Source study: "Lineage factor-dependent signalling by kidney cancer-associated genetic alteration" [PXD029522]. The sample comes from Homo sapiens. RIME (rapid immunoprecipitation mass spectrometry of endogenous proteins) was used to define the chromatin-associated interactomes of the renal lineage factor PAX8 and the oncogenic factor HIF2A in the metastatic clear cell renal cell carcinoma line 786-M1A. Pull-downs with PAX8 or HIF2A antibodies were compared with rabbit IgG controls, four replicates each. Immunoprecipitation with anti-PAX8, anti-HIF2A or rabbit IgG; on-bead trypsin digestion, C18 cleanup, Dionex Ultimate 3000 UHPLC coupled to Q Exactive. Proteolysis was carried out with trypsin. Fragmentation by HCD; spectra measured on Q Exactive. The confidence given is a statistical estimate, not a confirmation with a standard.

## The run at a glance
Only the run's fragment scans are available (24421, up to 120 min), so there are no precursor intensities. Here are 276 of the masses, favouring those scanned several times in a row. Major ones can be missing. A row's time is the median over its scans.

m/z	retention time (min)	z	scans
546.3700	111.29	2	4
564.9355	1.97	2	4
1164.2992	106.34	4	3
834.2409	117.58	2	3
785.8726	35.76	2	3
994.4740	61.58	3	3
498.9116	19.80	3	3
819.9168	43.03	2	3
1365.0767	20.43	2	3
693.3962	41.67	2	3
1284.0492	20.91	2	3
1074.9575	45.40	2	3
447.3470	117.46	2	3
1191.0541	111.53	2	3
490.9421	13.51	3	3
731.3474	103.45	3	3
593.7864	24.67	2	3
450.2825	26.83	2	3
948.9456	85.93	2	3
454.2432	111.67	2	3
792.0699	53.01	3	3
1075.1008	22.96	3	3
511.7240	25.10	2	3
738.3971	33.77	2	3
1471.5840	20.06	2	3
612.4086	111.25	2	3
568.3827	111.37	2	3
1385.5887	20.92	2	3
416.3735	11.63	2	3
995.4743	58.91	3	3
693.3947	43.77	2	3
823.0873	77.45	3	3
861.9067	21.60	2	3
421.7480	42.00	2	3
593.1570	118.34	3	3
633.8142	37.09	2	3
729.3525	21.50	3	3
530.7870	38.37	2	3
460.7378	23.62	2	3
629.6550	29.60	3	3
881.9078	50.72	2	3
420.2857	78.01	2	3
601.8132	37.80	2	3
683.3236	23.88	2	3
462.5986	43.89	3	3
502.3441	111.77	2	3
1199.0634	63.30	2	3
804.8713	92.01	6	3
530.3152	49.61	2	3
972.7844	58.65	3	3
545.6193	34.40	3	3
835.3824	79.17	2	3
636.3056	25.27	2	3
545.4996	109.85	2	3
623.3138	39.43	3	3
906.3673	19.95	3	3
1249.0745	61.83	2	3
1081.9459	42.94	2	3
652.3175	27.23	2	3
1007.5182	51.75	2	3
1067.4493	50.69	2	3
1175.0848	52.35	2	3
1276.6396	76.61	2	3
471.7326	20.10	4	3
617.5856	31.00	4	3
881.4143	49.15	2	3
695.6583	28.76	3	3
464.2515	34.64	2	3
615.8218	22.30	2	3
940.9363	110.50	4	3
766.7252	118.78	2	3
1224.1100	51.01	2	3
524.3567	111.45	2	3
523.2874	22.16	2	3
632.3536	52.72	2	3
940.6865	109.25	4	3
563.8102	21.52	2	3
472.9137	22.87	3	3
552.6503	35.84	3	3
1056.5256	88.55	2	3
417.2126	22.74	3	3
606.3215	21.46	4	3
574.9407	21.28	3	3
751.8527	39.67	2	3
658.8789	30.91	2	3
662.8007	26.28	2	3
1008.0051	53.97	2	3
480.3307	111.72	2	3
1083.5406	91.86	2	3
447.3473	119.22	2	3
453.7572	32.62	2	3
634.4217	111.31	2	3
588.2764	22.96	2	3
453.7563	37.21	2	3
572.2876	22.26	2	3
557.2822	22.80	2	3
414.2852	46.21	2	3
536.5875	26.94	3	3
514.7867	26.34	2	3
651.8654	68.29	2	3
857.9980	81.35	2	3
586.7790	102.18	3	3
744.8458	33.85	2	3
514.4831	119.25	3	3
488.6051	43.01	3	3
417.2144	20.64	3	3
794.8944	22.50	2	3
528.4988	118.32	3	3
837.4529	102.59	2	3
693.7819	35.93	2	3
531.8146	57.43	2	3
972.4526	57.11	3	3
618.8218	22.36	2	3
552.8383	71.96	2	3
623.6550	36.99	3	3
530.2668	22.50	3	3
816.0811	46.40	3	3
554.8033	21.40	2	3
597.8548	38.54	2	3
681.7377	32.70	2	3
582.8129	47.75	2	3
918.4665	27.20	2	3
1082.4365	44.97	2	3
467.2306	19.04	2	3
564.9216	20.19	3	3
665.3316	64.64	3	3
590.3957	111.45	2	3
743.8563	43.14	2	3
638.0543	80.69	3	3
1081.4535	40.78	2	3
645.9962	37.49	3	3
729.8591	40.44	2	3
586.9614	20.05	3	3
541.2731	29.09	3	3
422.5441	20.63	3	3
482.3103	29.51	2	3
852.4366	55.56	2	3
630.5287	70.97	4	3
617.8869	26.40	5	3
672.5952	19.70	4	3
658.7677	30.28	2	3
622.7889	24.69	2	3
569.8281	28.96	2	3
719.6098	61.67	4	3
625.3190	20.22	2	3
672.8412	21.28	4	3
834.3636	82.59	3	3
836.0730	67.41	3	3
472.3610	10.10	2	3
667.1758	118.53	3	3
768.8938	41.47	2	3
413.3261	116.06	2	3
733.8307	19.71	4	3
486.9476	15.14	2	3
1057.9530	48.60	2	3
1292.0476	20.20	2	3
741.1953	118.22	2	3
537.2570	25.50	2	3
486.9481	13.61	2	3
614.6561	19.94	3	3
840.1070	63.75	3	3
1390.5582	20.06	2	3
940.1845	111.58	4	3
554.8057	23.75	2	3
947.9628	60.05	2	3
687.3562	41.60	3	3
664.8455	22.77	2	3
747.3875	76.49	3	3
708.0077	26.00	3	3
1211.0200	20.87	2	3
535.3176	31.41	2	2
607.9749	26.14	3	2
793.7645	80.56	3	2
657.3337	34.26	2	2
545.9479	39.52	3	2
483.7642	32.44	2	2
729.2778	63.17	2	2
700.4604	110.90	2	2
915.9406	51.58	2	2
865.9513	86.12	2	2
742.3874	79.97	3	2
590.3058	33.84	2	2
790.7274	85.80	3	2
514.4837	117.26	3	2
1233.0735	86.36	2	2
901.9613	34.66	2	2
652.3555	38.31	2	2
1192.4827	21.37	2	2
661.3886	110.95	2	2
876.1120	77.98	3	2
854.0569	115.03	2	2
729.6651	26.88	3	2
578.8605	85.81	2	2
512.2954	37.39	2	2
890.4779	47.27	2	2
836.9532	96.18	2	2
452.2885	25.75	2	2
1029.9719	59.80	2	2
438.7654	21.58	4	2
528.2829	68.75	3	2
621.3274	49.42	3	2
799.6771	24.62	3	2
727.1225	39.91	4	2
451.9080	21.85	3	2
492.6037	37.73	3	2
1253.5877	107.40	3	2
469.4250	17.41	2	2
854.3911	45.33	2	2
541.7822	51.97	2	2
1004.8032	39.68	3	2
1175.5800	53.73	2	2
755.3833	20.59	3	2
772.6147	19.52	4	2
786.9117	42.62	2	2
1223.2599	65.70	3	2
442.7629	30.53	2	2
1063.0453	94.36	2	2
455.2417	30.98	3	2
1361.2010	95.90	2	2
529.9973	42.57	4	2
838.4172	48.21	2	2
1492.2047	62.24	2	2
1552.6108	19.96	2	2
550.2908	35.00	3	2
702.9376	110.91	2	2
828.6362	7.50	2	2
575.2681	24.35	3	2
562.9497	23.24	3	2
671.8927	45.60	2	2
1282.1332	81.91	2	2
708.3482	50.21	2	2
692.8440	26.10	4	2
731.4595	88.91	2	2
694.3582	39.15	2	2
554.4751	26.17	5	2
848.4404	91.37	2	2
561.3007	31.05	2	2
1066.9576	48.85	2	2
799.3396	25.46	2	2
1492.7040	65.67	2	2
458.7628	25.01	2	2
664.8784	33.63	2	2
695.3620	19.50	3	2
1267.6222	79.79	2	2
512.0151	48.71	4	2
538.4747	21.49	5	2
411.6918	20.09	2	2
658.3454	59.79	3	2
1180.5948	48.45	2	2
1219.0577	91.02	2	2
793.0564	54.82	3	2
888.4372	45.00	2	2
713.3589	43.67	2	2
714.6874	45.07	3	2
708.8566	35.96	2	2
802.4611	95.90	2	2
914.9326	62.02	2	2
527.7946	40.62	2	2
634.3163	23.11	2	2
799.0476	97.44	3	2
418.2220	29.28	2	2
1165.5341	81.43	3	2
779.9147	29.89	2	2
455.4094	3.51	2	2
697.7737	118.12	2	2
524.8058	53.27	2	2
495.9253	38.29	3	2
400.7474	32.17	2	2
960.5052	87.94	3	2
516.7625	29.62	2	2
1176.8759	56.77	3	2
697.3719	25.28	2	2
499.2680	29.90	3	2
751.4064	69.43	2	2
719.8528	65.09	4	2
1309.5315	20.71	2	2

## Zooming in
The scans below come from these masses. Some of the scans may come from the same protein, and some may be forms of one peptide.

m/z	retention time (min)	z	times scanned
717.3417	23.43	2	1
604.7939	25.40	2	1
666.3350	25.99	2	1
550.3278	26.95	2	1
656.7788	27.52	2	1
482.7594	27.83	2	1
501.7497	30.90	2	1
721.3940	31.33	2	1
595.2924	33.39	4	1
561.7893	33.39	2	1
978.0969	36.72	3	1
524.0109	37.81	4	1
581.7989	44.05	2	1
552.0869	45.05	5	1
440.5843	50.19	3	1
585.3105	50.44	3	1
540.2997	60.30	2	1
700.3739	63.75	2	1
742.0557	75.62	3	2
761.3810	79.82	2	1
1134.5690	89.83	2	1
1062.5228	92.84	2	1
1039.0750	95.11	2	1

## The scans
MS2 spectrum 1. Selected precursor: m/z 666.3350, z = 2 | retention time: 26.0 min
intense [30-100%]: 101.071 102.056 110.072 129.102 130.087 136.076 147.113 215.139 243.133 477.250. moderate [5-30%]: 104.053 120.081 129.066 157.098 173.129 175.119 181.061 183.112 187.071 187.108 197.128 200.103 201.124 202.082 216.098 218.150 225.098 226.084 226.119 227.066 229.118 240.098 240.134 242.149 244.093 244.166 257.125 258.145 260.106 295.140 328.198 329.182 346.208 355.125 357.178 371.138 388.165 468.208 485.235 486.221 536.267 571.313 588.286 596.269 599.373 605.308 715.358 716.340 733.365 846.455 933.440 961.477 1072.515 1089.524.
Fragment matches: [(147.113, "y1 +K"), (218.150, "y2 +A"), (346.208, "y3 +Q"), (477.250, "y4 +M"), (605.308, "y5 +Q"), (733.365, "y6 +Q"), (846.455, "y7 +L"), (961.477, "y8 +D"), (1089.524, "y9 +Q"), (243.133, "b2 +LE"), (486.221, "b4 +QD"), (129.102, "y1-H2O"), (130.087, "y1-NH3"), (201.124, "y2-NH3"), (328.198, "y3-H2O"), (329.182, "y3-NH3"), (588.286, "y5-NH3"), (716.340, "y6-NH3"), (1072.515, "y9-NH3"), (536.267, "y9-H2O++"), (468.208, "b4-H2O"), (215.139, "a2"), (200.103, "internal QA"), (216.098, "internal QD-CO"), (229.118, "internal DL"), (242.149, "internal LQ"), (244.093, "internal QD"), (257.125, "internal QQ"), (260.106, "internal QM"), (357.178, "internal QDL"), (388.165, "internal QQM"), (485.235, "internal QDLQ"), (101.071, "immonium Q"), (102.056, "immonium E"), (104.053, "immonium M")]
Potential peptides:
  LEQDLQQMQAK | very strong
From: Nucleoprotein TPR (TPR, P12270)

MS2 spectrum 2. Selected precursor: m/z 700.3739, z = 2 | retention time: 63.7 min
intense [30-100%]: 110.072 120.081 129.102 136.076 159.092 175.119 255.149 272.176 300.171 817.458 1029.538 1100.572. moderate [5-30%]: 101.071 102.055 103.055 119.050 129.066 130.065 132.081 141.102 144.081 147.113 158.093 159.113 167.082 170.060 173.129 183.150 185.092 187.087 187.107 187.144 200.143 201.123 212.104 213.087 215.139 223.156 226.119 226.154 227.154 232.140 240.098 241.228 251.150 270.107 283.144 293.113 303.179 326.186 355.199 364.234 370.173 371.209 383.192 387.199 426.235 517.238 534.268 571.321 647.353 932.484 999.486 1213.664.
Fragment matches: [(175.119, "y1 +R"), (387.199, "y3 +PD"), (534.268, "y4 +F"), (647.353, "y5 +I"), (817.458, "y7 +GL"), (932.484, "y8 +D"), (1029.538, "y9 +P"), (1100.572, "y10 +A"), (1213.664, "y11 +L"), (300.171, "b2 +WL"), (371.209, "b3 +A"), (158.093, "y1-NH3"), (370.173, "y3-NH3"), (517.238, "y4-NH3"), (272.176, "a2"), (185.092, "internal PD-CO"), (213.087, "internal PD"), (270.107, "internal PDG"), (383.192, "internal PDGL"), (120.081, "immonium F"), (159.092, "immonium W")]
Potential peptides:
  WLAPDGLIFPDR | very strong
From: Protein arginine N-methyltransferase 1 (PRMT1, Q99873)

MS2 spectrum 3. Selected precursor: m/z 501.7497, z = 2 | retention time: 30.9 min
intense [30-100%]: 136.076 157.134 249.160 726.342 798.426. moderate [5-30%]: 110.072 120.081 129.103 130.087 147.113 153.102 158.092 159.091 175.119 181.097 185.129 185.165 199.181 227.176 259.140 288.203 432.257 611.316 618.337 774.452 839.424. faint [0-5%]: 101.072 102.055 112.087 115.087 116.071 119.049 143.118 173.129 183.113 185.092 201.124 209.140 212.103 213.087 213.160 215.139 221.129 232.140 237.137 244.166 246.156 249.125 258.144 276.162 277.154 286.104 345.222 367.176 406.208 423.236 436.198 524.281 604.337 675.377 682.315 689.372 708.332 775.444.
Fragment matches: [(175.119, "y1 +R"), (423.236, "y3 +TF"), (524.281, "y4 +T"), (611.316, "y5 +S"), (726.342, "y6 +D"), (277.154, "b2 +IY"), (158.092, "y1-NH3"), (406.208, "y3-NH3"), (708.332, "y6-H2O"), (436.198, "y7-H2O++"), (249.160, "a2"), (221.129, "internal TF-CO"), (249.125, "internal TF"), (112.087, "immonium R-NH3"), (120.081, "immonium F"), (136.076, "immonium Y")]
Potential peptides:
  IYDSTTFR | very strong
From: Solute carrier organic anion transporter family member 1A2 (SLCO1A2, P46721)

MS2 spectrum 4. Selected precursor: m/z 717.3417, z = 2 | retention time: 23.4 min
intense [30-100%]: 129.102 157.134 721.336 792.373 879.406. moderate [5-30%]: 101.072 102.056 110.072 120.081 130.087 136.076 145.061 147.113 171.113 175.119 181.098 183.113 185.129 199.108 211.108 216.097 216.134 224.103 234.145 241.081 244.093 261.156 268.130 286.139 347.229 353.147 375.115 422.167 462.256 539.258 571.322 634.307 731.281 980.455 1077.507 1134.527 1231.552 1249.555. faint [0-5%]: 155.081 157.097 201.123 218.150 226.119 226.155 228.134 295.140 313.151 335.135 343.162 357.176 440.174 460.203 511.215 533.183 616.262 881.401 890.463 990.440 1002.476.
Fragment matches: [(147.113, "y1 +K"), (234.145, "y2 +S"), (347.229, "y3 +I"), (462.256, "y4 +D"), (634.307, "y6 +GD"), (721.336, "y7 +S"), (792.373, "y8 +A"), (879.406, "y9 +S"), (980.455, "y10 +T"), (1077.507, "y11 +P"), (539.258, "y11++"), (1134.527, "y12 +G"), (1249.555, "y13 +N[Deamidated]"), (185.129, "b2 +AI"), (357.176, "b4 +N[Deamidated]G"), (129.102, "y1-H2O"), (130.087, "y1-NH3"), (216.134, "y2-H2O"), (1231.552, "y13-H2O"), (157.134, "a2"), (145.061, "internal SG"), (155.081, "internal GP"), (171.113, "internal PT-CO"), (181.098, "internal PT-H2O"), (183.113, "internal IS-H2O"), (199.108, "internal PT"), (201.123, "internal IS"), (216.097, "internal ASG"), (286.139, "internal IN[Deamidated]G"), (343.162, "internal GPTS"), (375.115, "internal SGDD")]
Potential peptides:
  AIN[Deamidated]GPTSASGDDISK | very strong
From: RNA-binding protein FXR1 (FXR1, P51114)

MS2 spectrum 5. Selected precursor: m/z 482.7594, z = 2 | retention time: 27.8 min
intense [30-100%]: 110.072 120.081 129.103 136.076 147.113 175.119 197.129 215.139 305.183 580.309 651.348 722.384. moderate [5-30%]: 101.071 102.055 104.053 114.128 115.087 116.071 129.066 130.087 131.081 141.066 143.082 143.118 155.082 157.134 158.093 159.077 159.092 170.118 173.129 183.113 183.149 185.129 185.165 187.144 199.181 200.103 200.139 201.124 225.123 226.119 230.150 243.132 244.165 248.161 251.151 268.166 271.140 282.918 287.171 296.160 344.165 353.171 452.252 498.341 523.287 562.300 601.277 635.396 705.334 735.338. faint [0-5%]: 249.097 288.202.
Fragment matches: [(147.113, "y1 +K"), (248.161, "y2 +T"), (305.183, "y3 +G"), (452.252, "y4 +F"), (523.287, "y5 +A"), (580.309, "y6 +G"), (651.348, "y7 +A"), (722.384, "y8 +A"), (243.132, "b2 +EL"), (129.103, "y1-H2O"), (130.087, "y1-NH3"), (230.150, "y2-H2O"), (287.171, "y3-H2O"), (562.300, "y6-H2O"), (225.123, "b2-H2O"), (296.160, "b3-H2O"), (102.055, "a1"), (215.139, "a2"), (101.071, "internal AG-CO"), (115.087, "internal AA-CO"), (129.066, "internal AG"), (131.081, "internal GT-CO"), (141.066, "internal GT-H2O"), (143.082, "internal AA"), (157.134, "internal LA-CO"), (159.077, "internal GT"), (185.129, "internal LA"), (200.103, "internal AAG"), (271.140, "internal AAGA"), (120.081, "immonium F")]
Potential peptides:
  ELAAGAFGTK | very strong
From: Helicase-like transcription factor (HLTF, Q14527)

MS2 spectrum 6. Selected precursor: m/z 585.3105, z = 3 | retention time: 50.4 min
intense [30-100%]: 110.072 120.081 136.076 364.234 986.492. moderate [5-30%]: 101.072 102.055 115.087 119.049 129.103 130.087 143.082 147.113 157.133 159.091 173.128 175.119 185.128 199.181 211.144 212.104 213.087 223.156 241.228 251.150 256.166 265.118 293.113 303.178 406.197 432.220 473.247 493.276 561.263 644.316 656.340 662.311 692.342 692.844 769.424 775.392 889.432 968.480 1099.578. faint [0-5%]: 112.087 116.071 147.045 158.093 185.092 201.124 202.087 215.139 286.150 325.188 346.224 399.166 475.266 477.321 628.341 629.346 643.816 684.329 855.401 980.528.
Fragment matches: [(175.119, "y1 +R"), (473.247, "y4 +PSN"), (629.346, "y5 +R"), (643.816, "y10++"), (692.342, "y11++ +P"), (143.082, "b2 +AA"), (256.166, "b3 +L"), (158.093, "y1-NH3"), (855.401, "y7-NH3"), (115.087, "a2"), (101.072, "immonium Q"), (112.087, "immonium R-NH3"), (159.091, "immonium W"), (644.316, "y10++ iso1"), (692.844, "y11++ iso1")]
Potential peptides:
  AALIPDWLQDRPSNR at M+2 | very strong
From: Transient receptor potential cation channel subfamily M member 7 (TRPM7, Q96QT4)

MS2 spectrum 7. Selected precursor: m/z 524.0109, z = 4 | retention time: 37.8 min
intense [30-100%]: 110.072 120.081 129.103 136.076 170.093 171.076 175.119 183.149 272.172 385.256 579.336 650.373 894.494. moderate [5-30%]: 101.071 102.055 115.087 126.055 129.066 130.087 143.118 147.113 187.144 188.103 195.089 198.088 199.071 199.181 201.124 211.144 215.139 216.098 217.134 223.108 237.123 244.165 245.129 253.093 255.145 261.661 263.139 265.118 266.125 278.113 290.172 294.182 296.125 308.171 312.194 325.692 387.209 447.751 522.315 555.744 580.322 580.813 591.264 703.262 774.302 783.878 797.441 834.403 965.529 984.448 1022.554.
Fragment matches: [(175.119, "y1 +R"), (272.172, "y2 +P"), (385.256, "y3 +L"), (522.315, "y4 +H"), (261.661, "y4++"), (579.336, "y5 +G"), (290.172, "y5++"), (650.373, "y6 +A"), (325.692, "y6++"), (797.441, "y7 +F"), (894.494, "y8 +P"), (447.751, "y8++"), (965.529, "y9 +A"), (1022.554, "y10 +G"), (387.209, "y11+++ +H"), (783.878, "y14++ +YED"), (834.403, "y15++ +T"), (216.098, "b2 +QS"), (255.145, "y2-NH3"), (198.088, "b2-H2O"), (199.071, "b2-NH3"), (296.125, "b3-NH3"), (555.744, "b10-H2O++"), (591.264, "b11-H2O++"), (101.071, "a1"), (188.103, "a2"), (129.066, "internal GA"), (183.149, "internal PL-CO"), (187.144, "internal LT-CO"), (195.089, "internal HG"), (211.144, "internal PL"), (215.139, "internal LT"), (217.134, "internal PF-CO"), (237.123, "internal TY-CO"), (245.129, "internal PF"), (253.093, "internal DH"), (265.118, "internal TY"), (266.125, "internal HGA"), (294.182, "internal PLT-H2O"), (308.171, "internal GHL"), (312.194, "internal PLT"), (102.055, "immonium E"), (110.072, "immonium H"), (120.081, "immonium F"), (136.076, "immonium Y")]
Potential peptides:
  QSPLTYEDHGAPFAGHLPR | very strong
From: Nuclear receptor corepressor 2 (NCOR2, Q9Y618)

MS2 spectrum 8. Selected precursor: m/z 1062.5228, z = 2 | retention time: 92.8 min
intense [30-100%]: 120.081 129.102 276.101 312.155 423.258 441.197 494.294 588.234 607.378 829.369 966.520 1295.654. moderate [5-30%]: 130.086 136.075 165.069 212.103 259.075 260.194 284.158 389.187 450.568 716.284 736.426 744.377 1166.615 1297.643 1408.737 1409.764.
Fragment matches: [(260.194, "y2 +LK"), (423.258, "y3 +Y"), (494.294, "y4 +A"), (607.378, "y5 +L"), (736.426, "y6 +E"), (966.520, "y8 +TE"), (1166.615, "y10 +SL"), (1295.654, "y11 +E"), (1408.737, "y12 +I"), (588.234, "b5"), (716.284, "b6 +Q"), (829.369, "b7 +I"), (129.102, "y1-H2O"), (130.086, "y1-NH3"), (136.075, "immonium Y")]
Potential peptides:
  [Formyl]-ADLEMQIESLTEELAYLK | weak
From: Keratin, type I cytoskeletal 10 (KRT10, P13645) (or a close relative), a common contaminant, if the peptide is right

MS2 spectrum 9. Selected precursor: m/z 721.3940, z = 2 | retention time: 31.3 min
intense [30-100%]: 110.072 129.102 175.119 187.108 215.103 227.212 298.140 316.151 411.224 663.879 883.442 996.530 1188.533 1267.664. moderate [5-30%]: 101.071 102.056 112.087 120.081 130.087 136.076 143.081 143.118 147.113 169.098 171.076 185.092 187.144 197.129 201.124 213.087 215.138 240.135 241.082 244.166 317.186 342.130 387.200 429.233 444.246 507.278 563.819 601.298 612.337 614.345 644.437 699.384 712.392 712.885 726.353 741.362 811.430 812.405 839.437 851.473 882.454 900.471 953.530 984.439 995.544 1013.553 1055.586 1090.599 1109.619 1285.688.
Fragment matches: [(175.119, "y1 +R"), (387.200, "y3 +PD"), (900.471, "y8"), (1013.553, "y9 +L"), (507.278, "y9++"), (563.819, "y10++ +I"), (614.345, "y11++ +T"), (663.879, "y12++ +V"), (215.103, "b2 +DV"), (316.151, "b3 +T"), (429.233, "b4 +I"), (1055.586, "b10"), (1267.664, "b12 +PD"), (741.362, "y6-NH3"), (812.405, "y7-NH3"), (883.442, "y8-NH3"), (995.544, "y9-H2O"), (996.530, "y9-NH3"), (298.140, "b3-H2O"), (411.224, "b4-H2O"), (882.454, "b9-NH3"), (187.108, "a2"), (712.392, "p-H2O++"), (712.885, "p-NH3++"), (143.081, "internal AA"), (185.092, "internal PD-CO"), (187.144, "internal TI-CO"), (197.129, "internal TI-H2O"), (201.124, "internal VT"), (213.087, "internal PD"), (215.138, "internal TI"), (112.087, "immonium R-NH3")]
Potential peptides:
  DVTILAATNRPDR | very strong
From: ATPase family gene 2 protein homolog A (AFG2A, Q8NB90)

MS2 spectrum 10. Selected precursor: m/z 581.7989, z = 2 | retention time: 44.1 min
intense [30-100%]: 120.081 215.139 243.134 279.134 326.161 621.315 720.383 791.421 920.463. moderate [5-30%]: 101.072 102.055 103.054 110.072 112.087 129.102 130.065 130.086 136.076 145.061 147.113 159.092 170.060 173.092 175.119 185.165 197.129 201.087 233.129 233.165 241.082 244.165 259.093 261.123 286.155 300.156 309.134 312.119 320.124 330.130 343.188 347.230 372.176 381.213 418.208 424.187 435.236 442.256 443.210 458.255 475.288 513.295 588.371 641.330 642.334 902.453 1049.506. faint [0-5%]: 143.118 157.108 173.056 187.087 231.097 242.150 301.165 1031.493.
Fragment matches: [(279.134, "y2 +PY"), (435.236, "y3 +R"), (621.315, "y4 +W"), (720.383, "y5 +V"), (791.421, "y6 +A"), (920.463, "y7 +E"), (1049.506, "y8 +E"), (243.134, "b2 +LE"), (372.176, "b3 +E"), (443.210, "b4 +A"), (261.123, "y2-H2O"), (418.208, "y3-NH3"), (902.453, "y7-H2O"), (1031.493, "y8-H2O"), (215.139, "a2"), (173.092, "internal EA-CO"), (201.087, "internal EA"), (231.097, "internal EE-CO"), (241.082, "internal EE-H2O"), (259.093, "internal EE"), (286.155, "internal VW"), (300.156, "internal EAV"), (312.119, "internal EEA-H2O"), (330.130, "internal EEA"), (343.188, "internal WR"), (442.256, "internal VWR"), (513.295, "internal AVWR"), (102.055, "immonium E"), (112.087, "immonium R-NH3"), (136.076, "immonium Y"), (159.092, "immonium W")]
Potential peptides:
  LEEAVWRPY | very strong
From: Runt-related transcription factor 1 (RUNX1, Q01196)

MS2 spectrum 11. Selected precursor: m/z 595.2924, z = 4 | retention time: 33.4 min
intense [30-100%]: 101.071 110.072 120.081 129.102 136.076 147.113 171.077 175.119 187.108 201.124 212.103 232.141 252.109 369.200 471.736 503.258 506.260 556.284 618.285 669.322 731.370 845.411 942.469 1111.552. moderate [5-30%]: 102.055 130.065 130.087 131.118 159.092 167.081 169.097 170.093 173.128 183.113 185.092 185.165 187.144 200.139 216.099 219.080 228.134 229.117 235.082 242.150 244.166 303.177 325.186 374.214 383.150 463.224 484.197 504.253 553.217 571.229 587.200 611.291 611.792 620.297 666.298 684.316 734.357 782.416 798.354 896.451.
Fragment matches: [(175.119, "y1 +R"), (232.141, "y2 +G"), (369.200, "y3 +H"), (506.260, "y4 +H"), (669.322, "y5 +Y"), (896.451, "y7 +NI"), (620.297, "y10++ +QSQ"), (734.357, "y12++ +DL"), (252.109, "b2 +NH"), (383.150, "b3 +M"), (484.197, "b4 +T"), (571.229, "b5 +S"), (684.316, "b6 +L"), (798.354, "b7 +N"), (611.792, "y10-NH3++"), (235.082, "b2-NH3"), (553.217, "b5-H2O"), (666.298, "b6-H2O"), (101.071, "immonium Q"), (110.072, "immonium H"), (136.076, "immonium Y")]
Potential peptides:
  NHMTSLNLDLQSQNIYHHGR | very strong
From: TGF-beta-activated kinase 1 and MAP3K7-binding protein 2 (TAB2, Q9NYJ8)

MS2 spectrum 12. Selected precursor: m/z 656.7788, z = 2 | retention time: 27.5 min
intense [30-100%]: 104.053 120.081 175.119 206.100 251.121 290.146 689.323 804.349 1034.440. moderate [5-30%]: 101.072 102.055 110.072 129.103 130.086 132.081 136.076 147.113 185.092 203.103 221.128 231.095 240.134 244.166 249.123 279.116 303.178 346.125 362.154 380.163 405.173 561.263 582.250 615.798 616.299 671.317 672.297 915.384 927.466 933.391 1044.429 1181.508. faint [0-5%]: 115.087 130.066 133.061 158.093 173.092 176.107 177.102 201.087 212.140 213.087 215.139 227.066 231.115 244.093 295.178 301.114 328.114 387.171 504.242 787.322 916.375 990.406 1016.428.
Fragment matches: [(175.119, "y1 +R"), (290.146, "y2 +D"), (405.173, "y3 +D"), (504.242, "y4 +V"), (561.263, "y5 +G"), (689.323, "y6 +Q"), (804.349, "y7 +D"), (933.391, "y8 +E"), (1034.440, "y9 +T"), (1181.508, "y10 +F"), (279.116, "b2 +MF"), (380.163, "b3 +T"), (158.093, "y1-NH3"), (671.317, "y6-H2O"), (672.297, "y6-NH3"), (787.322, "y7-NH3"), (915.384, "y8-H2O"), (1016.428, "y9-H2O"), (582.250, "y10-H2O++"), (362.154, "b3-H2O"), (251.121, "a2"), (221.128, "internal FT-CO"), (231.115, "internal FT-H2O"), (244.093, "internal DQ"), (249.123, "internal FT"), (301.114, "internal DQG"), (328.114, "internal TED-H2O"), (346.125, "internal TED"), (101.072, "immonium Q"), (102.055, "immonium E"), (104.053, "immonium M"), (120.081, "immonium F")]
Potential peptides:
  MFTEDQGVDDR | very strong
From: Nuclear autoantigen Sp-100 (SP100, P23497)

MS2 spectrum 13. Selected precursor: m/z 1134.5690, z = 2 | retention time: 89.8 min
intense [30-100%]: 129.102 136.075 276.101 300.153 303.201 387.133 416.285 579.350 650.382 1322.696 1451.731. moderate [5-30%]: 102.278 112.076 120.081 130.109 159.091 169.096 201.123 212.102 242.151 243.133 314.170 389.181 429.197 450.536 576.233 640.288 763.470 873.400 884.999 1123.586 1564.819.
Fragment matches: [(303.201, "y2 +K[Formyl]K"), (416.285, "y3 +L"), (579.350, "y4 +Y"), (650.382, "y5 +A"), (763.470, "y6 +L"), (1322.696, "y11"), (1564.819, "y13 +IE"), (300.153, "b3 +ADL"), (429.197, "b4 +E"), (576.233, "b5 +M[Oxidation]"), (129.102, "y1-H2O"), (640.288, "b6-CH4SO"), (201.123, "internal SL"), (242.151, "internal QI"), (243.133, "internal LE"), (276.101, "internal M[Oxidation]Q"), (314.170, "internal ELA"), (389.181, "internal M[Oxidation]QI"), (136.075, "immonium Y")]
Potential peptides:
  ADLEM[Oxidation]QIESLTEELAYLK[Formyl]K | strong
From: Keratin, type I cytoskeletal 10 (KRT10, P13645) (or a close relative), a common contaminant

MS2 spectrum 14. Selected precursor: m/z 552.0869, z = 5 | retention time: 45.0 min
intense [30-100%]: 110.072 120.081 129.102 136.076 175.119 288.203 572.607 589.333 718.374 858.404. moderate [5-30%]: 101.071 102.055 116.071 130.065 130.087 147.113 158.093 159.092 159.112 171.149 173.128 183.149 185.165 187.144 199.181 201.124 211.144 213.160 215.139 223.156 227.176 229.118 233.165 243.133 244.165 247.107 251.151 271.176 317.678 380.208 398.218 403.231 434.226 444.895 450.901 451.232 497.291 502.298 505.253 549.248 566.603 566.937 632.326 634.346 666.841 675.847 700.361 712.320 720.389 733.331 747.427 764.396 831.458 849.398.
Fragment matches: [(175.119, "y1 +R"), (288.203, "y2 +I"), (403.231, "y3 +D"), (502.298, "y4 +V"), (589.333, "y5 +S"), (718.374, "y6 +E"), (831.458, "y7 +L"), (251.151, "b2 +HL"), (398.218, "b3 +F"), (497.291, "b4 +V"), (634.346, "b5 +H"), (317.678, "b5++"), (747.427, "b6 +I"), (632.326, "b11++"), (675.847, "b12++ +S"), (450.901, "b12+++"), (505.253, "b13+++ +Y"), (858.404, "b15++ +SD"), (572.607, "b15+++"), (158.093, "y1-NH3"), (271.176, "y2-NH3"), (700.361, "y6-H2O"), (380.208, "b3-H2O"), (666.841, "b12-H2O++"), (849.398, "b15-H2O++"), (223.156, "a2"), (183.149, "internal PL-CO"), (199.181, "internal LL-CO"), (201.124, "internal DI-CO"), (211.144, "internal PL"), (215.139, "internal LE-CO"), (227.176, "internal LL"), (229.118, "internal DI"), (243.133, "internal LE"), (102.055, "immonium E"), (110.072, "immonium H"), (120.081, "immonium F"), (136.076, "immonium Y"), (451.232, "b12+++ iso1")]
Potential peptides:
  HLFVHIGHANHSYSDPLLESVDIR | very strong
From: Transcriptional enhancer factor TEF-1 (TEAD1, P28347)

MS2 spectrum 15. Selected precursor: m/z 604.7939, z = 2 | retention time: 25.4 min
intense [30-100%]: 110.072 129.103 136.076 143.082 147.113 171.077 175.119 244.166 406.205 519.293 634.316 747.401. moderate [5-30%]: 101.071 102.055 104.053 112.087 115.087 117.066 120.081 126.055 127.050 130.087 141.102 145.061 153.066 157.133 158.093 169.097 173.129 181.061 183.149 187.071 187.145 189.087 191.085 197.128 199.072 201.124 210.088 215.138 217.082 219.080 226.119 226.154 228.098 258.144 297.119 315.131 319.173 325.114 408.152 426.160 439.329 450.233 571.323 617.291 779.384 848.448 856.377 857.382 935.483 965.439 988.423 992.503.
Fragment matches: [(175.119, "y1 +R"), (319.173, "y3 +GS"), (406.205, "y4 +S"), (519.293, "y5 +L"), (634.316, "y6 +D"), (747.401, "y7 +L"), (848.448, "y8 +T"), (935.483, "y9 +S"), (992.503, "y10 +G"), (217.082, "b2 +ES"), (158.093, "y1-NH3"), (617.291, "y6-NH3"), (199.072, "b2-H2O"), (102.055, "a1"), (189.087, "a2"), (258.144, "internal LSG"), (112.087, "immonium R-NH3")]
Potential peptides:
  ESGSTLDLSGSR | very strong
From: MYND-type zinc finger-containing chromatin reader ZMYND8 (ZMYND8, Q9ULU4)

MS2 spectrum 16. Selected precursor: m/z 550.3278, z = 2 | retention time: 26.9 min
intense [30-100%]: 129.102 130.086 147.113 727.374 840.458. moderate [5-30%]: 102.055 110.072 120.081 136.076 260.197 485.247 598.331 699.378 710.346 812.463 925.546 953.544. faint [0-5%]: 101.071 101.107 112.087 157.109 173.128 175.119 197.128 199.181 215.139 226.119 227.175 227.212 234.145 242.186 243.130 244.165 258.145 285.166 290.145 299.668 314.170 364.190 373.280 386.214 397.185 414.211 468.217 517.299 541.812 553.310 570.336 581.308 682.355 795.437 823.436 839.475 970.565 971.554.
Fragment matches: [(147.113, "y1 +K"), (260.197, "y2 +L"), (373.280, "y3 +I"), (598.331, "b5"), (299.668, "b5++"), (727.374, "b6 +E"), (364.190, "b6++"), (840.458, "b7 +I"), (953.544, "b8 +L"), (129.102, "y1-H2O"), (130.086, "y1-NH3"), (242.186, "y2-H2O"), (581.308, "b5-NH3"), (710.346, "b6-NH3"), (823.436, "b7-NH3"), (102.055, "a1"), (570.336, "a5"), (699.378, "a6"), (812.463, "a7"), (925.546, "a8"), (541.812, "p-NH3++"), (199.181, "internal IL-CO"), (227.175, "internal IL"), (314.170, "internal AEI"), (101.071, "immonium Q"), (101.107, "immonium K"), (112.087, "immonium R-NH3")]
Potential peptides:
  EQLRAEILK | moderate
  EQRLAEILK | very weak
These differ by one swap of neighbours.
From: Nucleosome-remodeling factor subunit BPTF (BPTF, Q12830), if the peptide is right

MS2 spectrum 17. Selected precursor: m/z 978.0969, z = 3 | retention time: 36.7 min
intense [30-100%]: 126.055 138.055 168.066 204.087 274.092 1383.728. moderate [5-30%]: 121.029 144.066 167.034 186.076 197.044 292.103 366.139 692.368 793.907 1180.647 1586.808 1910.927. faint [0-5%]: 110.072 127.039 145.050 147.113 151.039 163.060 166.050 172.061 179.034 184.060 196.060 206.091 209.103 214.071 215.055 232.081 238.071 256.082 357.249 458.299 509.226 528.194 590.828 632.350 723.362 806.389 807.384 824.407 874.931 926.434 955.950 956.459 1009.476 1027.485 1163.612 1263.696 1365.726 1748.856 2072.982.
Fragment matches: [(147.113, "y1 +K"), (357.249, "y3 +PL"), (458.299, "y4 +T"), (209.103, "b2 +HA"), (509.226, "b4 +NW"), (723.362, "b6 +TL"), (824.407, "b7 +T"), (806.389, "b7-H2O"), (807.384, "b7-NH3"), (138.055, "HexNAc fragment oxonium"), (144.066, "HexNAc fragment oxonium"), (168.066, "HexNAc-2H2O oxonium"), (186.076, "HexNAc-H2O oxonium"), (204.087, "HexNAc oxonium"), (274.092, "NeuAc-H2O oxonium"), (292.103, "NeuAc oxonium"), (366.139, "HexHexNAc oxonium"), (528.194, "Hex2HexNAc oxonium"), (590.828, "Y0++"), (692.368, "Y1++"), (793.907, "Y2++"), (874.931, "Y3++"), (1180.647, "Y0"), (1383.728, "Y1"), (1586.808, "Y2"), (1748.856, "Y3"), (1910.927, "Y4"), (2072.982, "Y5"), (110.072, "immonium H")]
Potential peptides:
  HAN[Glycan:HexNAc4Hex4NeuAc1]WTLTPLK | strong
From: Serum paraoxonase/arylesterase 1 (PON1, P27169)

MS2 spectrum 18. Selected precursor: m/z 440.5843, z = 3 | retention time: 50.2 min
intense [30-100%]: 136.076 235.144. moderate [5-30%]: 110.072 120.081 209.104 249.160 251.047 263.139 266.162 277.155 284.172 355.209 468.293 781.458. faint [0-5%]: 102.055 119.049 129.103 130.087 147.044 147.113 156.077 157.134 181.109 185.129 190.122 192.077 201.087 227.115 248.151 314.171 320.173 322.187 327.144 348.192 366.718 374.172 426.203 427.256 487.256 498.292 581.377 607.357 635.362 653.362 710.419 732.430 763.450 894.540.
Fragment matches: [(147.113, "y1 +K"), (284.172, "y2 +H"), (355.209, "y3 +A"), (468.293, "y4 +L"), (581.377, "y5 +L"), (710.419, "y6 +E"), (781.458, "y7 +A"), (894.540, "y8 +I"), (263.139, "b2 +YV"), (426.203, "b3 +Y"), (129.103, "y1-H2O"), (130.087, "y1-NH3"), (266.162, "y2-H2O"), (763.450, "y7-H2O"), (235.144, "a2"), (157.134, "internal IA-CO"), (181.109, "internal AH-CO"), (185.129, "internal IA"), (201.087, "internal AE"), (209.104, "internal AH"), (249.160, "internal YI-CO"), (277.155, "internal YI"), (314.171, "internal IAE"), (322.187, "internal LAH"), (348.192, "internal YIA"), (427.256, "internal IAEL"), (102.055, "immonium E"), (110.072, "immonium H"), (136.076, "immonium Y")]
Potential peptides:
  YVYIAELLAHK | very strong
From: Serum paraoxonase/arylesterase 1 (PON1, P27169)

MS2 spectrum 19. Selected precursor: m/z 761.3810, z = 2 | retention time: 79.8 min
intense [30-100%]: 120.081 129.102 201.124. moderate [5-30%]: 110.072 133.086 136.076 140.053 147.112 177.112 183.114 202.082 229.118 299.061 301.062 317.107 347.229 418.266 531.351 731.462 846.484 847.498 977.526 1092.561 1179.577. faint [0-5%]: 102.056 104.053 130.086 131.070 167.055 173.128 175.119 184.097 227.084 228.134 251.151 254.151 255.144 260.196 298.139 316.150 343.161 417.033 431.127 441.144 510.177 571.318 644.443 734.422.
Fragment matches: [(147.112, "y1 +K"), (260.196, "y2 +L"), (347.229, "y3 +S"), (418.266, "y4 +A"), (531.351, "y5 +L"), (644.443, "y6 +I"), (731.462, "y7 +S"), (846.484, "y8 +D"), (977.526, "y9 +M"), (1092.561, "y10 +D"), (1179.577, "y11 +S"), (229.118, "b2 +DL"), (343.161, "b3 +N"), (129.102, "y1-H2O"), (130.086, "y1-NH3"), (201.124, "a2"), (202.082, "internal NS"), (228.134, "internal LN"), (298.139, "internal DSI-H2O"), (316.150, "internal DSI"), (317.107, "internal NSD"), (104.053, "immonium M")]
Potential peptides:
  DLNSDMDSILASLK | very strong
From: Trifunctional enzyme subunit alpha, mitochondrial (HADHA, P40939)

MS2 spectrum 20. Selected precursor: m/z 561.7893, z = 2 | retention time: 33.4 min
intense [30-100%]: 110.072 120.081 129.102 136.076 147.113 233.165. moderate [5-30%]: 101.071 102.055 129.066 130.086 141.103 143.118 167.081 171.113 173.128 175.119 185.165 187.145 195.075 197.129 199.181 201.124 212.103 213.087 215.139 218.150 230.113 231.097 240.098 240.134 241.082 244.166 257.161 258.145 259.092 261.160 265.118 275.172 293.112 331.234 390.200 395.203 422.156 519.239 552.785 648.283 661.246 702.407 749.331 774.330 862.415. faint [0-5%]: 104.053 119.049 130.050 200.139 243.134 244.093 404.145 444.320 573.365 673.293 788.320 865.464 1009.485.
Fragment matches: [(147.113, "y1 +K"), (275.172, "y2 +Q"), (390.200, "y3 +D"), (519.239, "y4 +E"), (648.283, "y5 +E"), (749.331, "y6 +T"), (862.415, "y7 +L"), (1009.485, "y8 +F"), (261.160, "b2 +LF"), (129.102, "y1-H2O"), (130.086, "y1-NH3"), (257.161, "y2-H2O"), (258.145, "y2-NH3"), (233.165, "a2"), (552.785, "p-H2O++"), (101.071, "immonium Q"), (102.055, "immonium E"), (120.081, "immonium F")]
Potential peptides:
  LFLTEEDQK | very strong
From: Transient receptor potential cation channel subfamily M member 7 (TRPM7, Q96QT4)

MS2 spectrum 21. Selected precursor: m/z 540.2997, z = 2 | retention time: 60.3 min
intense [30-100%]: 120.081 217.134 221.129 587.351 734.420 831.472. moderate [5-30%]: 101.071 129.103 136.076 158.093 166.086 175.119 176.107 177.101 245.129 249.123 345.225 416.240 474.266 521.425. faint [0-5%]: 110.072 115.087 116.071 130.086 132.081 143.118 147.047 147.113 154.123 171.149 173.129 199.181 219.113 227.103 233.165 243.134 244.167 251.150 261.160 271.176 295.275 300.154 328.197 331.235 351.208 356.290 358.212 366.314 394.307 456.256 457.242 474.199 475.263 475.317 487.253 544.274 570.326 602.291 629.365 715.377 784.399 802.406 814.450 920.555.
Fragment matches: [(175.119, "y1 +R"), (345.225, "y3 +GL"), (474.266, "y4 +E"), (587.351, "y5 +L"), (734.420, "y6 +F"), (831.472, "y7 +P"), (416.240, "y7++"), (249.123, "b2 +TF"), (158.093, "y1-NH3"), (271.176, "y2-NH3"), (328.197, "y3-NH3"), (456.256, "y4-H2O"), (457.242, "y4-NH3"), (570.326, "y5-NH3"), (814.450, "y7-NH3"), (221.129, "a2"), (217.134, "internal FP-CO"), (233.165, "internal FL-CO"), (243.134, "internal LE"), (245.129, "internal FP"), (261.160, "internal FL"), (300.154, "internal LEG"), (358.212, "internal PFL"), (487.253, "internal PFLE"), (544.274, "internal PFLEG"), (120.081, "immonium F")]
Potential peptides:
  TFPFLEGLR | very strong
From: Nuclear autoantigen Sp-100 (SP100, P23497) (or a close relative)

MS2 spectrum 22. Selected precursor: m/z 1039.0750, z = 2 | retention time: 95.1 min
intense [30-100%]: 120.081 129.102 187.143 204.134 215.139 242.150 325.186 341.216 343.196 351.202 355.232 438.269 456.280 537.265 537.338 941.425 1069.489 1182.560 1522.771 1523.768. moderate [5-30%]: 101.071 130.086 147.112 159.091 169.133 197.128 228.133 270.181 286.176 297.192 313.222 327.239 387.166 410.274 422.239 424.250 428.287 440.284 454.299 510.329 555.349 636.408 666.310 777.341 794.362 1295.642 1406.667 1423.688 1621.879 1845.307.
Fragment matches: [(147.112, "y1 +K"), (204.134, "y2 +G"), (351.202, "y3 +F"), (422.239, "y4 +A"), (537.265, "y5 +D"), (666.310, "y6 +E"), (794.362, "y7 +Q"), (941.425, "y8 +F"), (1069.489, "y9 +Q"), (1182.560, "y10 +L"), (1295.642, "y11 +L"), (1522.771, "y13 +VQ"), (215.139, "b2 +TL"), (286.176, "b3 +A"), (343.196, "b4 +G"), (456.280, "b5 +L"), (555.349, "b6 +V"), (129.102, "y1-H2O"), (130.086, "y1-NH3"), (777.341, "y7-NH3"), (197.128, "b2-H2O"), (325.186, "b4-H2O"), (438.269, "b5-H2O"), (537.338, "b6-H2O"), (636.408, "b7-H2O"), (187.143, "a2"), (428.287, "a5"), (228.133, "internal VQ"), (242.150, "internal QL"), (270.181, "internal GLV"), (341.216, "internal VQL"), (355.232, "internal QLL"), (440.284, "internal LVVQ"), (454.299, "internal VQLL"), (101.071, "immonium Q"), (120.081, "immonium F"), (1523.768, "y13 iso1")]
Potential peptides:
  TLAGLVVQLLQFQEDAFGK | very strong
From: SWI/SNF complex subunit SMARCC1 (SMARCC1, Q92922)

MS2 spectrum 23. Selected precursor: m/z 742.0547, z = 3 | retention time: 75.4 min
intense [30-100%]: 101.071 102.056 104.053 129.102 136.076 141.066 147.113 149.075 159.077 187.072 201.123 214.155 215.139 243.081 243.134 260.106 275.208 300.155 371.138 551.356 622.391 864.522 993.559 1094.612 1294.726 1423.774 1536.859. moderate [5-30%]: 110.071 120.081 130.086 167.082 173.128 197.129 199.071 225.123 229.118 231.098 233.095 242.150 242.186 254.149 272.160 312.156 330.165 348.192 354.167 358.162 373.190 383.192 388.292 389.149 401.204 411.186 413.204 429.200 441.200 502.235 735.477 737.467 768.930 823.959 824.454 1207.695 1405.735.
Fragment matches: [(147.113, "y1 +K"), (275.208, "y2 +K"), (388.292, "y3 +L"), (551.356, "y4 +Y"), (622.391, "y5 +A"), (735.477, "y6 +L"), (864.522, "y7 +E"), (993.559, "y8 +E"), (1094.612, "y9 +T"), (1207.695, "y10 +L"), (1294.726, "y11 +S"), (1423.774, "y12 +E"), (1536.859, "y13 +I"), (768.930, "y13++"), (187.072, "b2 +AD"), (300.155, "b3 +L"), (429.200, "b4 +E"), (129.102, "y1-H2O"), (130.086, "y1-NH3"), (823.959, "y14-H2O++"), (824.454, "y14-NH3++"), (411.186, "b4-H2O"), (159.077, "a2"), (272.160, "a3"), (401.204, "a4"), (173.128, "internal SL-CO"), (197.129, "internal LT-H2O"), (201.123, "internal SL"), (214.155, "internal QI-CO"), (215.139, "internal LT"), (225.123, "internal LE-H2O"), (229.118, "internal DL"), (231.098, "internal TE"), (242.150, "internal QI"), (242.186, "internal LK"), (243.134, "internal LE"), (260.106, "internal MQ"), (312.156, "internal IES-H2O"), (330.165, "internal IES"), (348.192, "internal LAY"), (358.162, "internal DLE"), (371.138, "internal EMQ-H2O"), (373.190, "internal MQI"), (389.149, "internal EMQ"), (502.235, "internal LEMQ"), (101.071, "immonium Q"), (102.056, "immonium E"), (104.053, "immonium M"), (136.076, "immonium Y")]
Potential peptides:
  ADLEMQIESLTEELAYLKK | very strong
From: Keratin, type I cytoskeletal 10 (KRT10, P13645) (or a close relative), a common contaminant

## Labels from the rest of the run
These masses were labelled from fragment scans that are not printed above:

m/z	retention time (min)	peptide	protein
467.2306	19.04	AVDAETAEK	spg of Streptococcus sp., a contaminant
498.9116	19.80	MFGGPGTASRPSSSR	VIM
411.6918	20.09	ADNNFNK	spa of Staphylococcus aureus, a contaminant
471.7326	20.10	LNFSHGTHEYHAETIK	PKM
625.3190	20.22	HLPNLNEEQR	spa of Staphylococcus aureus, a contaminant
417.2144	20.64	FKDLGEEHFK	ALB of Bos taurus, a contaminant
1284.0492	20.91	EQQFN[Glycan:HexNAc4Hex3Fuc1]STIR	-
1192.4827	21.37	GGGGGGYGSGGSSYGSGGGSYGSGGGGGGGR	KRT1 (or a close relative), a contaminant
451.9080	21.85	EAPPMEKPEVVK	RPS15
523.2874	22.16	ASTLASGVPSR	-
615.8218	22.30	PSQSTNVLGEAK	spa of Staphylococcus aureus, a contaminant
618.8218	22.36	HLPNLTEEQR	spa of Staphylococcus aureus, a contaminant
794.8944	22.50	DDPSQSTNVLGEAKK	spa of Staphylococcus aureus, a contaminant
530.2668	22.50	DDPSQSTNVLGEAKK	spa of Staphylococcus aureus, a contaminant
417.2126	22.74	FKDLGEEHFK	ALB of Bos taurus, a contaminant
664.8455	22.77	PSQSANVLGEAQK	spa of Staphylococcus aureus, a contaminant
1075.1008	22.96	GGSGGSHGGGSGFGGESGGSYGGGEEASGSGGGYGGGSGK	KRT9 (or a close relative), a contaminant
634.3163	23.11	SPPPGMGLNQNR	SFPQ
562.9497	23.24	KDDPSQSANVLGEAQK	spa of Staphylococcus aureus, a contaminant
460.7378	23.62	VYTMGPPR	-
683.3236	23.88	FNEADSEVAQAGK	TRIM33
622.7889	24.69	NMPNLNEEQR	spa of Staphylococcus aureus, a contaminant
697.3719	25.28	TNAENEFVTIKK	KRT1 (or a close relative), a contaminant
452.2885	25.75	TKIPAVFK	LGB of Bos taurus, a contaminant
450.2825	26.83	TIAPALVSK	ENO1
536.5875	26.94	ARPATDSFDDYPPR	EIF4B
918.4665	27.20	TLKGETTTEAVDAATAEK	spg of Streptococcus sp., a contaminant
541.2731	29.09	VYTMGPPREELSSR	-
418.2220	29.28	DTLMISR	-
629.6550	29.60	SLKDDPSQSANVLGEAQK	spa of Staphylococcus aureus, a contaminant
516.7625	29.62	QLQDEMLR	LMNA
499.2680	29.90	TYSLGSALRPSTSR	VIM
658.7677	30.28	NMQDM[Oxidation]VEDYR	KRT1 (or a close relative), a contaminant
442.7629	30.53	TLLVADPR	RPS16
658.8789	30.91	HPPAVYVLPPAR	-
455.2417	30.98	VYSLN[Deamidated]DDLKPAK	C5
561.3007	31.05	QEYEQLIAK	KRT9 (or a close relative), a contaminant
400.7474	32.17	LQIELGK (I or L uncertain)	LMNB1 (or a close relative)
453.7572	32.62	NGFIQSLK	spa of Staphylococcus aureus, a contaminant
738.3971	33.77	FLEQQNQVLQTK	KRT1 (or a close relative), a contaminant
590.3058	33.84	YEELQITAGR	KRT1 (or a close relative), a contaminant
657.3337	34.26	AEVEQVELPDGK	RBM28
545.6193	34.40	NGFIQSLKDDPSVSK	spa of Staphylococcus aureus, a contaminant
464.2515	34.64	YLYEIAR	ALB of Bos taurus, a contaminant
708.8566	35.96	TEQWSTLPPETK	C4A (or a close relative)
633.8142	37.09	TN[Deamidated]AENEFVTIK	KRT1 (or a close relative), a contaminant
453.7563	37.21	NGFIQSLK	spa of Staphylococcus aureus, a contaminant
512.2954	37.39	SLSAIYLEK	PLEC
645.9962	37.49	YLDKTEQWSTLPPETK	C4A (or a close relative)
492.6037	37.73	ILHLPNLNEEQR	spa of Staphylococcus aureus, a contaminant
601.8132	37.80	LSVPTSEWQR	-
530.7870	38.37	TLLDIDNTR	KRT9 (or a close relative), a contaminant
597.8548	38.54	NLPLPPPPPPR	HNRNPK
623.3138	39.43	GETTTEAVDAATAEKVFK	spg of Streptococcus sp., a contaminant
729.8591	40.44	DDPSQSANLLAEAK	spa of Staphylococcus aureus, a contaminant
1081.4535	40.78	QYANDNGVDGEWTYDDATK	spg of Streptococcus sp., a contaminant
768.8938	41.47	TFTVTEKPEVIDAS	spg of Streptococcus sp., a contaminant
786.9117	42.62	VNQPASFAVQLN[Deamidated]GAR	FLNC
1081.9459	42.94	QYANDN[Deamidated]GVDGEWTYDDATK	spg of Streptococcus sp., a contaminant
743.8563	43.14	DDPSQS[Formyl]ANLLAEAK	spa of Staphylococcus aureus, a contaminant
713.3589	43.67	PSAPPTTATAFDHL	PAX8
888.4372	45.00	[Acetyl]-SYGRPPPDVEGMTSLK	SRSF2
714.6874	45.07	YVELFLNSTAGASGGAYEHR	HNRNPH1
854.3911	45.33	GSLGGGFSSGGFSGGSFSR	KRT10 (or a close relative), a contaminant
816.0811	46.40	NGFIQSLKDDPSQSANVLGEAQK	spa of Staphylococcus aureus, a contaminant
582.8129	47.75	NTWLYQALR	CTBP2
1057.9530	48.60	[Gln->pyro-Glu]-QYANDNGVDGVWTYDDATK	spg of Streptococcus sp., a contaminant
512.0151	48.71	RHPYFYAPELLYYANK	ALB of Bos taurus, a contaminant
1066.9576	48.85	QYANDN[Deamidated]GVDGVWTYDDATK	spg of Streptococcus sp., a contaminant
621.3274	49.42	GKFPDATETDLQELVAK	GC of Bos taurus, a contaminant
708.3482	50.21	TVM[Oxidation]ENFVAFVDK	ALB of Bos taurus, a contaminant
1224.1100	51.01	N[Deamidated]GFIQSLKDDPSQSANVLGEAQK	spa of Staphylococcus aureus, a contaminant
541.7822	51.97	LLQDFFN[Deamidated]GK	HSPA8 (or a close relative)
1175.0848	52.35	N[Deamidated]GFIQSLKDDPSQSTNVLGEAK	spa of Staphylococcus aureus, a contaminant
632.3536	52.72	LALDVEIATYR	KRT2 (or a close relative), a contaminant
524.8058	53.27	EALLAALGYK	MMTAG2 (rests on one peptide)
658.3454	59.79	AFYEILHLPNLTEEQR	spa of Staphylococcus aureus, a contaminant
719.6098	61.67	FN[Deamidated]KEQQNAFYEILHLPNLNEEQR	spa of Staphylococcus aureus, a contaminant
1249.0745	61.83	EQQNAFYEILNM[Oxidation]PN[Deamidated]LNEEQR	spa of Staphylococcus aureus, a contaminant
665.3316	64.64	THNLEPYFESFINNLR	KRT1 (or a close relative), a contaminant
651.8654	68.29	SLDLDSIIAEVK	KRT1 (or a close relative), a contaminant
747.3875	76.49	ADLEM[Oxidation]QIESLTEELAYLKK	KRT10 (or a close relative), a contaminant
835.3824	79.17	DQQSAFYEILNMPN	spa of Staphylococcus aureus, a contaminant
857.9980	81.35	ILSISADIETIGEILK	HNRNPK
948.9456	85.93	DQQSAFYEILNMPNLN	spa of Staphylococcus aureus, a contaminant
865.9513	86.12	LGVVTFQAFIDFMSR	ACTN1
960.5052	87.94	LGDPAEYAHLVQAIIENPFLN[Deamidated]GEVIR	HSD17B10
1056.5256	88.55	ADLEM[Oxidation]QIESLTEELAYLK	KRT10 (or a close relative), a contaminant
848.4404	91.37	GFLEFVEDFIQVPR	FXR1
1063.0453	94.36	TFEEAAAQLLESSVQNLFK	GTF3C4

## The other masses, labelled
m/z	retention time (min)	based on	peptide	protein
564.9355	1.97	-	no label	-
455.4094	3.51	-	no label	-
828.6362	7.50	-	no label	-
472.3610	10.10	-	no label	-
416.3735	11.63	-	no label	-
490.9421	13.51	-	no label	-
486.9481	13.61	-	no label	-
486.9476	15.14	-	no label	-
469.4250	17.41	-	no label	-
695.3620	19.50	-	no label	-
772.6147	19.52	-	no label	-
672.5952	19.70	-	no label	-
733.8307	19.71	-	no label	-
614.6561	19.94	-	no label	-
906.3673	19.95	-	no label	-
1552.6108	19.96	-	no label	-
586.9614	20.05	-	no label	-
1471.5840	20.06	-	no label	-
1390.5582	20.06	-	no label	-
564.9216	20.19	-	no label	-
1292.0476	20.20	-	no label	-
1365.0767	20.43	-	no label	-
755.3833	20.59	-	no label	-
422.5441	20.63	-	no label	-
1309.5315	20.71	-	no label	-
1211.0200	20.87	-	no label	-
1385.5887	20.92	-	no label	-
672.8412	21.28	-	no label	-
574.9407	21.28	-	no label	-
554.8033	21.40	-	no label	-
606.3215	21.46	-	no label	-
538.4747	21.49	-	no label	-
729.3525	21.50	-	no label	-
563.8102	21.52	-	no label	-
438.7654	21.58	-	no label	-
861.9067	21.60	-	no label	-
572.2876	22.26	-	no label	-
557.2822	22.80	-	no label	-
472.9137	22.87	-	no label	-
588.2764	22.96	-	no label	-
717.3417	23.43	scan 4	AIN[Deamidated]GPTSASGDDISK	FXR1
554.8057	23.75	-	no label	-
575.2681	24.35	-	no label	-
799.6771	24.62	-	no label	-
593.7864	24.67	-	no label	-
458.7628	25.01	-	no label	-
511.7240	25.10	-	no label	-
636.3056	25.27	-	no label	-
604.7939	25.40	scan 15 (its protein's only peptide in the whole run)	ESGSTLDLSGSR	ZMYND8 (rests on one peptide)
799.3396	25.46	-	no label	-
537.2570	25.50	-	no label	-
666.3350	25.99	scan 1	LEQDLQQMQAK	TPR
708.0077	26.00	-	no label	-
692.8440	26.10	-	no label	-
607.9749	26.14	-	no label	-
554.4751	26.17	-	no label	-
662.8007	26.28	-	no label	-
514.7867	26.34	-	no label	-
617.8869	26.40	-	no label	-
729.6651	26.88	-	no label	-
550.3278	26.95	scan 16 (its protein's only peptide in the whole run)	EQLRAEILK (uncertain)	BPTF, if the peptide is right (rests on one peptide)
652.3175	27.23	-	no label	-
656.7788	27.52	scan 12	MFTEDQGVDDR	SP100
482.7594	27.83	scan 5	ELAAGAFGTK	HLTF
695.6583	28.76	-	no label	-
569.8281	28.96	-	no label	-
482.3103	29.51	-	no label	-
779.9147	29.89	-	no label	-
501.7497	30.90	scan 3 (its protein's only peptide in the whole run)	IYDSTTFR	SLCO1A2 (rests on one peptide)
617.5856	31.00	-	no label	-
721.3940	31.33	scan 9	DVTILAATNRPDR	AFG2A
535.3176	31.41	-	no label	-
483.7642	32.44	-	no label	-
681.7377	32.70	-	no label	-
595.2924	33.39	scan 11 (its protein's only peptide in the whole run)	NHMTSLNLDLQSQNIYHHGR	TAB2 (rests on one peptide)
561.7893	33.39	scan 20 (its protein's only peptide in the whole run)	LFLTEEDQK	TRPM7 (rests on one peptide)
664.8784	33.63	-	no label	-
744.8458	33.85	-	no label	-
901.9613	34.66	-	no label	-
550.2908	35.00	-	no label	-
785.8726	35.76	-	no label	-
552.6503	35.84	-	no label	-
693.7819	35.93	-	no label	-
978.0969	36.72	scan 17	HAN[Glycan:HexNAc4Hex4NeuAc1]WTLTPLK	PON1
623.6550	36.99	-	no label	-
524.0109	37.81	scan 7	QSPLTYEDHGAPFAGHLPR	NCOR2
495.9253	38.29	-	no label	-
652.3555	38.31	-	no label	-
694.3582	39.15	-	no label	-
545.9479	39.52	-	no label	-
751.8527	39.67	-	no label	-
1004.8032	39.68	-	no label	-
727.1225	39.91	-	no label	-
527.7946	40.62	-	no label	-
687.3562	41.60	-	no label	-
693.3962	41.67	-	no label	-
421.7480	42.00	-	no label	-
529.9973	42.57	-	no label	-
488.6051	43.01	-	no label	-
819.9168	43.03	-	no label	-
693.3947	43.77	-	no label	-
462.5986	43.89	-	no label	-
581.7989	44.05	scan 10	LEEAVWRPY	RUNX1
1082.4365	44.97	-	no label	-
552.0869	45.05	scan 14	HLFVHIGHANHSYSDPLLESVDIR	TEAD1
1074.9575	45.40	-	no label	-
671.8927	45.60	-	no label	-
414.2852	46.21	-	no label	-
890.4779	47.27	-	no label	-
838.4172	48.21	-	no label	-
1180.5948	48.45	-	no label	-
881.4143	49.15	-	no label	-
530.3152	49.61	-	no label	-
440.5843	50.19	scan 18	YVYIAELLAHK	PON1
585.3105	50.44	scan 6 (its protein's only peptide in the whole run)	AALIPDWLQDRPSNR at M+2	TRPM7 (rests on one peptide)
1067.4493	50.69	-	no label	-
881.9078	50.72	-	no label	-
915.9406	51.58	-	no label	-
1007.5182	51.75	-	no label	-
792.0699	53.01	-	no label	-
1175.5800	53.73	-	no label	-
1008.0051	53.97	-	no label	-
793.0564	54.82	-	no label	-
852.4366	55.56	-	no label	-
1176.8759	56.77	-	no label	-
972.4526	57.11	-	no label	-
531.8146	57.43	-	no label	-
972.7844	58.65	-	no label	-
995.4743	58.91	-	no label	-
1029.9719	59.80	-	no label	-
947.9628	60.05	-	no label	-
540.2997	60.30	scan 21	TFPFLEGLR	SP100 (or a close relative)
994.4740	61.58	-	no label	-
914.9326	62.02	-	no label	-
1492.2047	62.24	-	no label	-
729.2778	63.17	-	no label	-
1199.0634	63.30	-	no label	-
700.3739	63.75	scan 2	WLAPDGLIFPDR	PRMT1
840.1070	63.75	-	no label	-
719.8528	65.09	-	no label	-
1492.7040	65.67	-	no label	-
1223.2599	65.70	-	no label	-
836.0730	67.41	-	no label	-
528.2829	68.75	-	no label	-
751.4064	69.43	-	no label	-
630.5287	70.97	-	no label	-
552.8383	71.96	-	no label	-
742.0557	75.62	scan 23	ADLEMQIESLTEELAYLKK	KRT10 (or a close relative), a contaminant
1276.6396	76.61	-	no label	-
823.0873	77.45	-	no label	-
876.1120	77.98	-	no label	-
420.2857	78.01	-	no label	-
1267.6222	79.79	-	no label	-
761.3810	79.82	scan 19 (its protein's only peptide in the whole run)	DLNSDMDSILASLK	HADHA (rests on one peptide)
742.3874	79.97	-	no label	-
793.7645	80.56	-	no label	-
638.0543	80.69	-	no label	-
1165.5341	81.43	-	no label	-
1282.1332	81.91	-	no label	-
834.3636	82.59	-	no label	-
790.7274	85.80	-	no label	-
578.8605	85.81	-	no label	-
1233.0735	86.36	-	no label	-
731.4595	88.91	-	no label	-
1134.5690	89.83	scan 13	ADLEM[Oxidation]QIESLTEELAYLK[Formyl]K	KRT10 (or a close relative), a contaminant
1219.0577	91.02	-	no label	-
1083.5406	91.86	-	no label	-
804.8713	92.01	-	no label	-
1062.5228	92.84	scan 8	[Formyl]-ADLEMQIESLTEELAYLK (uncertain)	KRT10 (or a close relative), a contaminant, if the peptide is right
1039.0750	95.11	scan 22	TLAGLVVQLLQFQEDAFGK	SMARCC1
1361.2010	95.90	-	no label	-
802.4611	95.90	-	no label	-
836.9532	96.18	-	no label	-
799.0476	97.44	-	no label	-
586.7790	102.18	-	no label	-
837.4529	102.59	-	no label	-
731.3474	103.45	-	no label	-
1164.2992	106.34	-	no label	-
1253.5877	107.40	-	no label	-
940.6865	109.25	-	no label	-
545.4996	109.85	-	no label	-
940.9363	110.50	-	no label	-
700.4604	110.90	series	likely a PEG-type polymer or detergent, one of a series 44.026 Da apart in neutral mass	-
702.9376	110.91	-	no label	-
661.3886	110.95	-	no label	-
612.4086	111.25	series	likely a PEG-type polymer or detergent, one of a series 44.026 Da apart in neutral mass	-
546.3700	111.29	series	likely a PEG-type polymer or detergent, one of a series 44.026 Da apart in neutral mass	-
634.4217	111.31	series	likely a PEG-type polymer or detergent, one of a series 44.026 Da apart in neutral mass	-
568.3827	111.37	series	likely a PEG-type polymer or detergent, one of a series 44.026 Da apart in neutral mass	-
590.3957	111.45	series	likely a PEG-type polymer or detergent, one of a series 44.026 Da apart in neutral mass	-
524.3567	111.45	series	likely a PEG-type polymer or detergent, one of a series 44.026 Da apart in neutral mass	-
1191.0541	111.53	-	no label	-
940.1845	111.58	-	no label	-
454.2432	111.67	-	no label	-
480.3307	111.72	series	likely a PEG-type polymer or detergent, one of a series 44.026 Da apart in neutral mass	-
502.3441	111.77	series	likely a PEG-type polymer or detergent, one of a series 44.026 Da apart in neutral mass	-
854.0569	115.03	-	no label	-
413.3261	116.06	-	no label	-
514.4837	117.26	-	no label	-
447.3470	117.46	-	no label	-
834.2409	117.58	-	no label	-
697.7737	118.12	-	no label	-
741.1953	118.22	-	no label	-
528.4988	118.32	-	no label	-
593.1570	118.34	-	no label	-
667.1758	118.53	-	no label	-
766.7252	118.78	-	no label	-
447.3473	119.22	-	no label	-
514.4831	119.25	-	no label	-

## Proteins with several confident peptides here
- Scans 6 and 20: 2 peptides of Transient receptor potential cation channel subfamily M member 7 (TRPM7, Q96QT4). These scans cover residues 1160-1168 and 1515-1529 of its 1865 residues.
- Scans 12 and 21: 2 peptides of Nuclear autoantigen Sp-100 (SP100, P23497). These scans cover residues 37-47 and 71-79 of its 879 residues. 1 of the peptides could also come from a close relative.
- Scans 17 and 18: 2 peptides of Serum paraoxonase/arylesterase 1 (PON1, P27169). These scans cover residues 234-244 and 251-260 of its 355 residues.